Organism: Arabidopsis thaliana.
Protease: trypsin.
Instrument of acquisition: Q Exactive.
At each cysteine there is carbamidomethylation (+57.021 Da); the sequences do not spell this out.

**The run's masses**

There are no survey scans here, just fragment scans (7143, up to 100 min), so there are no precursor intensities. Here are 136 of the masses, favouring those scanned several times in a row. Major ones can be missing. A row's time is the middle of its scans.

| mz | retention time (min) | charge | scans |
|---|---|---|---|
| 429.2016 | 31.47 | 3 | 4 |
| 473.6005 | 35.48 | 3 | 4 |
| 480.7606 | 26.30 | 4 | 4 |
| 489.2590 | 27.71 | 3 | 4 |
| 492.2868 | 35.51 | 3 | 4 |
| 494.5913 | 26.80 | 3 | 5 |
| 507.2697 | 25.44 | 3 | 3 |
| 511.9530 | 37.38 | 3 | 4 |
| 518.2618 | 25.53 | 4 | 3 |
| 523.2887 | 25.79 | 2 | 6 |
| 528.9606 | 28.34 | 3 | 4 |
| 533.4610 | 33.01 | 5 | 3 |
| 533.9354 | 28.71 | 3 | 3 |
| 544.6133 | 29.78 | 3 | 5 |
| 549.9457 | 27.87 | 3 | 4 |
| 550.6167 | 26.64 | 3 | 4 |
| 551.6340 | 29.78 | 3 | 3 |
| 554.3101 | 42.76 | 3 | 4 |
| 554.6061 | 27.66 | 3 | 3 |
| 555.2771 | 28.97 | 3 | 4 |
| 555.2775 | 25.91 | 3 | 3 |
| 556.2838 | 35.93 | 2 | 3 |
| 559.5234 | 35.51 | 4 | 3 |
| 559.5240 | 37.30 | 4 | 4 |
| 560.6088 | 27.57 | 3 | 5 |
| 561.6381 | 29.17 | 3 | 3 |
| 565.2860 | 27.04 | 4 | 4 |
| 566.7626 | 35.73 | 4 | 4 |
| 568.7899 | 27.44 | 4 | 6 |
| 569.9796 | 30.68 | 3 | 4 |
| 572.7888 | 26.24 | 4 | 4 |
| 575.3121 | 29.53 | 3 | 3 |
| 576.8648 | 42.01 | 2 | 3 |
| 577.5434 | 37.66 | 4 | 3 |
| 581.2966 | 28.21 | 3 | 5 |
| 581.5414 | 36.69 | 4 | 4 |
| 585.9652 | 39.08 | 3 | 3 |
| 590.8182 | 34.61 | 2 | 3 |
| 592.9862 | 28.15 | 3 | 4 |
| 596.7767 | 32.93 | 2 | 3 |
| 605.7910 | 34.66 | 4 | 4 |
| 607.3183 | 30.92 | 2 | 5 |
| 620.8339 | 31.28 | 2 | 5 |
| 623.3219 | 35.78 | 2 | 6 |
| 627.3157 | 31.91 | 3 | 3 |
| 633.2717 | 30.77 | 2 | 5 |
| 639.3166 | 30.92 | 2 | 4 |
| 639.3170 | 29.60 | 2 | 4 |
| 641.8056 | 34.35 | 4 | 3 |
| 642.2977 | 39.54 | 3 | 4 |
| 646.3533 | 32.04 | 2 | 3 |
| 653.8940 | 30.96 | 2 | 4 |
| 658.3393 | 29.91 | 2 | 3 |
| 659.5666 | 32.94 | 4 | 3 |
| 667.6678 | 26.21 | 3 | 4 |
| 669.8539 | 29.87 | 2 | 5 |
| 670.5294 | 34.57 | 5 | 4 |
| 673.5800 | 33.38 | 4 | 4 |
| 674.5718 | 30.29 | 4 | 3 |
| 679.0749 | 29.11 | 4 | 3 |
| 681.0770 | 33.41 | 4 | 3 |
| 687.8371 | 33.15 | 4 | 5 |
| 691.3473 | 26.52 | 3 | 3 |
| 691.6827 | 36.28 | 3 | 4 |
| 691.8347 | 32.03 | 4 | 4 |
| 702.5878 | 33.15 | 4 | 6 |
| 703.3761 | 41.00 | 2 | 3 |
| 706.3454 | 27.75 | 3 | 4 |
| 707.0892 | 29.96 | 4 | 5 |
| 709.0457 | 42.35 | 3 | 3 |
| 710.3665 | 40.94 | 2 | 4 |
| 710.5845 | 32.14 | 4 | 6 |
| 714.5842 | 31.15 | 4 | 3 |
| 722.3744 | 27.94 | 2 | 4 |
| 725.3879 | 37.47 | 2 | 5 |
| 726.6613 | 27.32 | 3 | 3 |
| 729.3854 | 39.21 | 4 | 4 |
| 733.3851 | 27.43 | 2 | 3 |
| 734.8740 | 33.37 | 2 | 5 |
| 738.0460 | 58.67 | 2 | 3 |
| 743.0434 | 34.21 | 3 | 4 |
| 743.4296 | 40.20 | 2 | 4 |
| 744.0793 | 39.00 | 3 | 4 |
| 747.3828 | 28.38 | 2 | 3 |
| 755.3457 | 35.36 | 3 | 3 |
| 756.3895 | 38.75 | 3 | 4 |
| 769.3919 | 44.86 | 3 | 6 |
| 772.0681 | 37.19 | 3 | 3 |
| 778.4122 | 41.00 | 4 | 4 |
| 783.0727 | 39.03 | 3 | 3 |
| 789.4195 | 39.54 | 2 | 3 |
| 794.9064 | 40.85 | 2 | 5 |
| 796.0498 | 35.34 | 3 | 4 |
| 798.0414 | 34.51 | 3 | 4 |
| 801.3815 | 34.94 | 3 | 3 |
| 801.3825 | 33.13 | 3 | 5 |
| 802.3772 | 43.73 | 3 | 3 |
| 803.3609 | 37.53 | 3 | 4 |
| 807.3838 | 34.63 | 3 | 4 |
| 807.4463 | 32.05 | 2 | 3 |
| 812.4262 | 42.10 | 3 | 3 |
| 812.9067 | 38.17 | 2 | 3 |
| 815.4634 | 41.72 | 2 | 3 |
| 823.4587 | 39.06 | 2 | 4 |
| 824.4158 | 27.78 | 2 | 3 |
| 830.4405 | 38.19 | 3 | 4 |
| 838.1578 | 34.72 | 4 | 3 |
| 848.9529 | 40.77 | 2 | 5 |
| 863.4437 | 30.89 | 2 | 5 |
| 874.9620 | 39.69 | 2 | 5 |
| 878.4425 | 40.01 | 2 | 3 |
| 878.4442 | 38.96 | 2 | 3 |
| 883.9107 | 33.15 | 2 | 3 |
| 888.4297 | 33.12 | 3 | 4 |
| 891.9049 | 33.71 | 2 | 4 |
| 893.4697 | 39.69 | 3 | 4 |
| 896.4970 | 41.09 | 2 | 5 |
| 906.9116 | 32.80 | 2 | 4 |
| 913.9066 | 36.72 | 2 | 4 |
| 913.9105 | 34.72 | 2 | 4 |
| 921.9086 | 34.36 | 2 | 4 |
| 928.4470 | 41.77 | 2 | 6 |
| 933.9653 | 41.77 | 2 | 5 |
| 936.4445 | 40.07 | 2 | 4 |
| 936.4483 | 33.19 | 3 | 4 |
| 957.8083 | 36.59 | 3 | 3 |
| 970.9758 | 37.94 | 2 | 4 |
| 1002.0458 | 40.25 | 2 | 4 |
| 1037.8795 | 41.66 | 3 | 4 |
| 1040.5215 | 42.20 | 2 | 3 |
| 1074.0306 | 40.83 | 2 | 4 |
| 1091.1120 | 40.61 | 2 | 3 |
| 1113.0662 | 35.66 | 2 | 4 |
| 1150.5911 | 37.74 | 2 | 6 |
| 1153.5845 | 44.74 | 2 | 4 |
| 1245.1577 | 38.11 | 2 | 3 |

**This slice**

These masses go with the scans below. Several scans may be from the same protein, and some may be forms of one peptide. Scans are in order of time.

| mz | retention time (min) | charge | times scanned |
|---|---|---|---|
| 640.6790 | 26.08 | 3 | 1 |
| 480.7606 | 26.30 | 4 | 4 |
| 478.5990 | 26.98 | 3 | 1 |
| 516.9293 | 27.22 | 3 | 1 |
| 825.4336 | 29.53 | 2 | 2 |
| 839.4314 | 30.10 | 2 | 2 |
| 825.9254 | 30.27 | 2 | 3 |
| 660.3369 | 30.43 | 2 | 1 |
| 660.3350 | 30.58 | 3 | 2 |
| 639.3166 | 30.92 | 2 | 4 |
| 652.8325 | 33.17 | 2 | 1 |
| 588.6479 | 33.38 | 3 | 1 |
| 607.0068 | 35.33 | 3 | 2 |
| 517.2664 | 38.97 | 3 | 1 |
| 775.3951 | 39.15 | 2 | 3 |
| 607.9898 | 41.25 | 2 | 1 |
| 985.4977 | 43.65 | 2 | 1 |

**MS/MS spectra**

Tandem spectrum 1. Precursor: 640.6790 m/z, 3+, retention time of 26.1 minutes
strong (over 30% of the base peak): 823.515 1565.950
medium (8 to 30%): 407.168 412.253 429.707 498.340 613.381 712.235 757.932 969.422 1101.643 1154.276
Candidate: GPDHPHEAQKPLDLPIR
Match probability: 0.90
Other possibilities: none in contention
Source protein: Large ribosomal subunit protein uL13c (RPL13, Q9SYL9)
Peak identities: 407.17 = b4, 412.25 = y7 2+, 498.34 = y4, 823.52 = y7, 969.42 = b9

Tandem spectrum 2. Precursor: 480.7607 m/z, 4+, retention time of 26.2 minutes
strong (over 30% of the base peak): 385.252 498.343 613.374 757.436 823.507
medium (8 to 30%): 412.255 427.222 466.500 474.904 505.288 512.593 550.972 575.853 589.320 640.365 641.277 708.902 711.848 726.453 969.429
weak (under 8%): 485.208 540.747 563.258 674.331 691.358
The same neutral mass as scan 1, at another charge and at about the same time. The peaks in common include that scan's b9, y4, y7 and y7 2+.
Candidate: GPDHPHEAQKPLDLPIR
Match probability: 0.99
Other possibilities: none in contention
Source protein: Large ribosomal subunit protein uL13c (RPL13, Q9SYL9)
Peak identities: 385.25 = y3, 412.26 = y7 2+, 466.50 = y16 4+, 474.90 = b13 3+, 485.21 = b9 2+, 498.34 = y4, 505.29 = y13 3+, 512.59 = b14 3+, 540.75 = b10-NH3 2+, 550.97 = y14 3+, 563.26 = internal PHEAQ, 575.85 = y10 2+, 589.32 = y15 3+, 613.37 = y5, 640.37 = y11 2+, 641.28 = b6, 691.36 = internal PHEAQK, 708.90 = y12 2+, 711.85 = b13 2+, 726.45 = y6, 757.44 = y13 2+, 823.51 = y7, 969.43 = b9

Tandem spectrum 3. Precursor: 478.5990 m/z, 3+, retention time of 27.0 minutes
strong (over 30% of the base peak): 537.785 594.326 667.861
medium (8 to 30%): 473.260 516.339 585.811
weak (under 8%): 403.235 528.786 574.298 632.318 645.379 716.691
Candidate: VFLEEEKDLRR
Match probability: 0.90
Other possibilities: none in contention
Source protein: PsbP domain-containing protein 1, chloroplastic (PPD1, O23403)
Peak identities: 473.26 = y7 2+, 537.79 = y8 2+, 585.81 = y9-NH3 2+, 594.33 = y9 2+, 667.86 = y10 2+

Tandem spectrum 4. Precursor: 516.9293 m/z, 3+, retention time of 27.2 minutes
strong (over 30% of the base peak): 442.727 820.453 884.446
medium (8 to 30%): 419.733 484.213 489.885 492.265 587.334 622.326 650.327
Candidate: YAAM[+15.9949]LVPHQM[+15.9949]SLR
Match probability: 0.90
Other possibilities: none in contention
Source protein: Protein CHLORORESPIRATORY REDUCTION 6, chloroplastic (CRR6, O82258)
Peak identities: 442.73 = y7 2+, 492.27 = y8 2+, 622.33 = y10 2+, 650.33 = y5, 820.45 = y7-CH4SO, 884.45 = y7

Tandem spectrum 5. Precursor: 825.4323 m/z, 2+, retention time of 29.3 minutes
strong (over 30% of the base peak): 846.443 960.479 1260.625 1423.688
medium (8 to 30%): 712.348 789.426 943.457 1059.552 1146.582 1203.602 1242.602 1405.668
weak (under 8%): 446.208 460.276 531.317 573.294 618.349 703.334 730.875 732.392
Candidate: IIYGGSVNGGNSAELAK
Match probability: 0.99
Other possibilities: none in contention
Source protein: Triosephosphate isomerase, chloroplastic (TIM, Q9SKP6)
Peak identities: 460.28 = y4, 531.32 = y5, 618.35 = y6, 712.35 = y15 2+, 732.39 = y7, 846.44 = y9, 943.46 = y10-NH3, 960.48 = y10, 1059.55 = y11, 1146.58 = y12, 1203.60 = y13, 1260.63 = y14, 1405.67 = y15-H2O, 1423.69 = y15

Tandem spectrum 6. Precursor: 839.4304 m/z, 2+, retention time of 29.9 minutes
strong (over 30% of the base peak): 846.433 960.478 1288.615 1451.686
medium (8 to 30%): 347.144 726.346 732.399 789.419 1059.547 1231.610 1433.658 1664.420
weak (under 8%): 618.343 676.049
Relative to scan 5, the neutral mass is about 28.00 Da heavier. Recurring here: scan 5's y6, y7, y9, y10 and y11. Moved by the same mass, divided by the ion's charge: scan 5's y13 to 1231.61, y14 to 1288.62, y15 to 1451.69, y15 2+ to 726.35.
Candidate: IIYGGS[+27.9949]VNGGNSAELAK
Match probability: 0.85
Other possibilities: none in contention
Source protein: Triosephosphate isomerase, chloroplastic (TIM, Q9SKP6)
Peak identities: 618.34 = y6, 726.35 = y15 2+, 732.40 = y7, 789.42 = y8, 846.43 = y9, 960.48 = y10, 1059.55 = y11, 1231.61 = y13, 1288.62 = y14, 1433.66 = y15-H2O, 1451.69 = y15

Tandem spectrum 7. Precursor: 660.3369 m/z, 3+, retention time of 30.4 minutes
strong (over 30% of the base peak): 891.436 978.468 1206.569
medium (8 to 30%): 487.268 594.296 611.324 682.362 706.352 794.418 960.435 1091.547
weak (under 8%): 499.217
Candidate: SSLTDRIDISGQNSW[+15.9949]VGK
Match probability: 0.35
Other possibilities: none in contention
Source protein: Triosephosphate isomerase, chloroplastic (TIM, Q9SKP6), if the peptide is right
Peak identities: 487.27 = y4-H2O, 706.35 = y6, 891.44 = y8, 960.44 = y9-H2O, 978.47 = y9, 1091.55 = y10, 1206.57 = y11

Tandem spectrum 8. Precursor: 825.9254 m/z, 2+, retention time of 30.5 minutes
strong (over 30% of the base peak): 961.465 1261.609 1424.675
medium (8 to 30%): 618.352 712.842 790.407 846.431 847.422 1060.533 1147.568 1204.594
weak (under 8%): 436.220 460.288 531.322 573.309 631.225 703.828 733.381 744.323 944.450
Compared with scan 5, this peptide measures about 0.99 Da heavier. Shared peaks include scan 5's y5 and y6. Shifted by that mass: scan 5's y7 to 733.38, y9 to 847.42, y10 to 961.47, y11 to 1060.53, y12 to 1147.57.
Candidate: IIYGGSVNGGN[+0.9840]SAELAK
Match probability: 0.95
Other possibilities: IIYGGSVN[+0.9840]GGNSAELAK - 0.05
Too few site-determining ions to place the modification firmly.
Source protein: Triosephosphate isomerase, chloroplastic (TIM, Q9SKP6)
Peak identities, taking the likeliest candidate: 531.32 = y5, 573.31 = b6-H2O, 618.35 = y6, 703.83 = y15-H2O 2+, 712.84 = y15 2+, 733.38 = y7, 790.41 = y8, 847.42 = y9, 944.45 = y10-NH3, 961.47 = y10, 1060.53 = y11, 1147.57 = y12, 1204.59 = y13, 1261.61 = y14, 1424.68 = y15

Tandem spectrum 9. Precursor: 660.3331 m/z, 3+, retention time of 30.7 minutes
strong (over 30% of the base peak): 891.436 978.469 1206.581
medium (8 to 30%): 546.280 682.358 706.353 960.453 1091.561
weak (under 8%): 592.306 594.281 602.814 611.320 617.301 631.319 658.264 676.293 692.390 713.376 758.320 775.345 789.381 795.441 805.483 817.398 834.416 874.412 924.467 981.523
Candidate: SSLTDRIDISGQNSW[+15.9949]VGK
Match probability: 0.35
Other possibilities: none in contention
Source protein: Triosephosphate isomerase, chloroplastic (TIM, Q9SKP6), if the peptide is right
Peak identities: 546.28 = y10 2+, 592.31 = y5, 706.35 = y6, 834.42 = y7, 874.41 = y8-NH3, 891.44 = y8, 960.45 = y9-H2O, 978.47 = y9, 1091.56 = y10, 1206.58 = y11

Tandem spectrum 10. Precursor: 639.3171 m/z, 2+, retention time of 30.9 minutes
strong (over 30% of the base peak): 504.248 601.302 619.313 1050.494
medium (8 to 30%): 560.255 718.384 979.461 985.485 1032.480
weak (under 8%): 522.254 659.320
Candidate: NIANM[+15.9949]VPPYDK
Match probability: 0.99
Other possibilities: none in contention
Source protein: Beta carbonic anhydrase 3 (BCA3, Q9ZUC2)
Peak identities: 504.25 = y4-H2O, 522.25 = y4, 560.26 = b5, 601.30 = y5-H2O, 619.31 = y5, 659.32 = b6, 718.38 = y6, 979.46 = y8, 1032.48 = y9-H2O, 1050.49 = y9

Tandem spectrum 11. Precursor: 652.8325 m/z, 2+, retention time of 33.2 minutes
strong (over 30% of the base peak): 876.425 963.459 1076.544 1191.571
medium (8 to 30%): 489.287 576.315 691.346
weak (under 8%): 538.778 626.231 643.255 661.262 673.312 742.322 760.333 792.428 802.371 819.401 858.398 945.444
Candidate: IDISGQN[+0.9840]SWVGK
Match probability: 0.99
Other possibilities: none in contention
Source protein: Triosephosphate isomerase, chloroplastic (TIM, Q9SKP6)
Peak identities: 489.29 = y4, 538.78 = y10 2+, 576.32 = y5, 691.35 = y6, 802.37 = y7-NH3, 819.40 = y7, 876.43 = y8, 945.44 = y9-H2O, 963.46 = y9, 1076.54 = y10, 1191.57 = y11

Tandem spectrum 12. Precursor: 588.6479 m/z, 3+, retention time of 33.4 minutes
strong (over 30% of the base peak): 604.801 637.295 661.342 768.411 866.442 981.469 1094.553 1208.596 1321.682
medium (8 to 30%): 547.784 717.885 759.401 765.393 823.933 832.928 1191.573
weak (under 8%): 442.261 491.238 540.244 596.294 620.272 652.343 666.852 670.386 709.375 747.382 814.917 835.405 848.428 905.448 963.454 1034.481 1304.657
Candidate: VETLLNLDTKPYSDR
Match probability: 0.99
Other possibilities: none in contention
Source protein: Glutamine synthetase, chloroplastic/mitochondrial (GLN2, Q43127)
Peak identities: 491.24 = y8 2+, 540.24 = y4, 547.78 = y9 2+, 596.29 = y10-NH3 2+, 604.80 = y10 2+, 620.27 = y5-NH3, 637.30 = y5, 652.34 = y11-H2O 2+, 661.34 = y11 2+, 670.39 = b6, 709.38 = y12-NH3 2+, 717.89 = y12 2+, 747.38 = y6-H2O, 759.40 = y13-H2O 2+, 765.39 = y6, 768.41 = y13 2+, 823.93 = y14-H2O 2+, 832.93 = y14 2+, 848.43 = y7-H2O, 866.44 = y7, 963.45 = y8-H2O, 981.47 = y8, 1094.55 = y9, 1191.57 = y10-NH3, 1208.60 = y10, 1304.66 = y11-NH3, 1321.68 = y11

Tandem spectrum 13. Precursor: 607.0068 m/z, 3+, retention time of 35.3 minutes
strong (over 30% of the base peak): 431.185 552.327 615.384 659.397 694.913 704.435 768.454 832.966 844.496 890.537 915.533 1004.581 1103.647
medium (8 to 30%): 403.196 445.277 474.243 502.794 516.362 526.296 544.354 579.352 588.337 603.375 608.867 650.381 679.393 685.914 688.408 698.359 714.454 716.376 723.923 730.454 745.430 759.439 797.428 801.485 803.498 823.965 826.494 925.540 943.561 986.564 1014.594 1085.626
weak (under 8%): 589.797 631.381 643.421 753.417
Candidate: GPEFATIVNSVTSKKVAA
Match probability: 0.99
Other possibilities: none in contention
Source protein: Triosephosphate isomerase, chloroplastic (TIM, Q9SKP6)
Peak identities: 403.20 = a4, 431.19 = b4, 445.28 = internal TSKK, 502.79 = y10 2+, 516.36 = y5, 552.33 = y11 2+, 603.38 = y6, 608.87 = y12 2+, 650.38 = y13-H2O 2+, 659.40 = y13 2+, 685.91 = y14-H2O 2+, 694.91 = y14 2+, 698.36 = b7-H2O, 704.44 = y7, 716.38 = b14 2+, 759.44 = y15-H2O 2+, 768.45 = y15 2+, 797.43 = b8-H2O, 803.50 = y8, 823.97 = y16-H2O 2+, 832.97 = y16 2+, 890.54 = y9, 986.56 = y10-H2O, 1004.58 = y10, 1085.63 = y11-H2O, 1103.65 = y11

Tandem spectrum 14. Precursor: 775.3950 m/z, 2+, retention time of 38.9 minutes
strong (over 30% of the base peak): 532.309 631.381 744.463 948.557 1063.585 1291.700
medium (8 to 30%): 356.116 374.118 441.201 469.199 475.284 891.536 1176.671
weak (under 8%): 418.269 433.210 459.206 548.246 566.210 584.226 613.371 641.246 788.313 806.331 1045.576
Candidate: EEDIDGFLVGGASLK
Match probability: 0.99
Other possibilities: none in contention
Source protein: Triosephosphate isomerase, chloroplastic (TIM, Q9SKP6)
Peak identities: 356.12 = b3-H2O, 374.12 = b3, 418.27 = y4, 433.21 = internal IDGF, 469.20 = b4-H2O, 475.28 = y5, 532.31 = y6, 584.23 = b5-H2O, 613.37 = y7-H2O, 631.38 = y7, 641.25 = b6-H2O, 744.46 = y8, 788.31 = b7-H2O, 806.33 = b7, 891.54 = y9, 948.56 = y10, 1045.58 = y11-H2O, 1063.59 = y11, 1176.67 = y12, 1291.70 = y13

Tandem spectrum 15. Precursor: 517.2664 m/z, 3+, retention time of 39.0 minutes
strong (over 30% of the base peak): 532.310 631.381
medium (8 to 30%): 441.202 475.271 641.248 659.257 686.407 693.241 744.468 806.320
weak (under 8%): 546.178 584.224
The same neutral mass as scan 14, at another charge and at about the same time. Recurring here: that scan's b7, y6, y7 and y8.
Candidate: EEDIDGFLVGGASLK
Match probability: 0.90
Other possibilities: none in contention
Source protein: Triosephosphate isomerase, chloroplastic (TIM, Q9SKP6)
Peak identities: 532.31 = y6, 584.22 = b5-H2O, 631.38 = y7, 641.25 = b6-H2O, 659.26 = b6, 744.47 = y8, 806.32 = b7

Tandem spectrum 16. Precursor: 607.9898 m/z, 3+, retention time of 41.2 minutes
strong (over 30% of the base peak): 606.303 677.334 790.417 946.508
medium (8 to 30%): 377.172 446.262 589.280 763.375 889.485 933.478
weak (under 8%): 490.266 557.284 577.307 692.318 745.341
Candidate: AAYALSEGLGVIACIGEK
Match probability: 0.99
Other possibilities: none in contention
Source protein: Triosephosphate isomerase, chloroplastic (TIM, Q9SKP6)
Peak identities: 446.26 = y4, 490.27 = b5, 577.31 = b6, 589.28 = y5-NH3, 606.30 = y5, 677.33 = y6, 745.34 = b8-H2O, 763.38 = b8, 790.42 = y7, 889.49 = y8, 933.48 = b10, 946.51 = y9

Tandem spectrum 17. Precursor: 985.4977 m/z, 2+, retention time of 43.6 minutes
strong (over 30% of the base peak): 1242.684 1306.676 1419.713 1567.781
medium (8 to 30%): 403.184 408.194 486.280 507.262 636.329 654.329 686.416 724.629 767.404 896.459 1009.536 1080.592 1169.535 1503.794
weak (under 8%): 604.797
Candidate: M[+15.9949]GVVFNPEALELFVM[+15.9949]NK
Match probability: 0.99
Other possibilities: none in contention
Source protein: Protein CHLORORESPIRATORY REDUCTION 6, chloroplastic (CRR6, O82258)
Peak identities: 408.19 = y3, 507.26 = y4, 654.33 = y5, 767.40 = y6, 896.46 = y7, 1009.54 = y8, 1080.59 = y9, 1242.68 = y11-CH4SO, 1306.68 = y11, 1503.79 = y13-CH4SO, 1567.78 = y13

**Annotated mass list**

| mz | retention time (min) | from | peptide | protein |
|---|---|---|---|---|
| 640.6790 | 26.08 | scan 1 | GPDHPHEAQKPLDLPIR | RPL13 |
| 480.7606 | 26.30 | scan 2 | GPDHPHEAQKPLDLPIR | RPL13 |
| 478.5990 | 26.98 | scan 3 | VFLEEEKDLRR | PPD1 |
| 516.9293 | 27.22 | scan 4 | YAAM[+15.9949]LVPHQM[+15.9949]SLR | CRR6 |
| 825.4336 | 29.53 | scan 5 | IIYGGSVNGGNSAELAK | TIM |
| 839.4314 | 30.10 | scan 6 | IIYGGS[+27.9949]VNGGNSAELAK | TIM |
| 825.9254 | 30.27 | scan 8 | IIYGGSVNGGN[+0.9840]SAELAK (site uncertain) | TIM |
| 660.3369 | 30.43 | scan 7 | SSLTDRIDISGQNSW[+15.9949]VGK (only a guess) | TIM, if the peptide is right |
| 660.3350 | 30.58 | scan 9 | SSLTDRIDISGQNSW[+15.9949]VGK (only a guess) | TIM, if the peptide is right |
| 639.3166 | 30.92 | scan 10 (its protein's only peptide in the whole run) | NIANM[+15.9949]VPPYDK | BCA3 (rests on one peptide) |
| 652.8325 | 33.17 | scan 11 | IDISGQN[+0.9840]SWVGK | TIM |
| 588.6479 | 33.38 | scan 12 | VETLLNLDTKPYSDR | GLN2 |
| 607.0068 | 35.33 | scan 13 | GPEFATIVNSVTSKKVAA | TIM |
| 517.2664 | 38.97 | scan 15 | EEDIDGFLVGGASLK | TIM |
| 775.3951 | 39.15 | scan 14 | EEDIDGFLVGGASLK | TIM |
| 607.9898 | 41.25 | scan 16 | AAYALSEGLGVIACIGEK | TIM |
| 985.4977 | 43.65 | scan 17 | M[+15.9949]GVVFNPEALELFVM[+15.9949]NK | CRR6 |

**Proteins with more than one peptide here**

- Scans 4 and 17: 2 peptides of Protein CHLORORESPIRATORY REDUCTION 6, chloroplastic (CRR6, O82258). These scans cover residues 174-203 of its 246 residues.
- Scans 5, 6, 8, 11, 13, 14, 15 and 16: 5 peptides of Triosephosphate isomerase, chloroplastic (TIM, Q9SKP6). These scans cover residues 119-130, 173-190 and 266-315 of its 315 residues. Scans 7 and 9 may belong here too.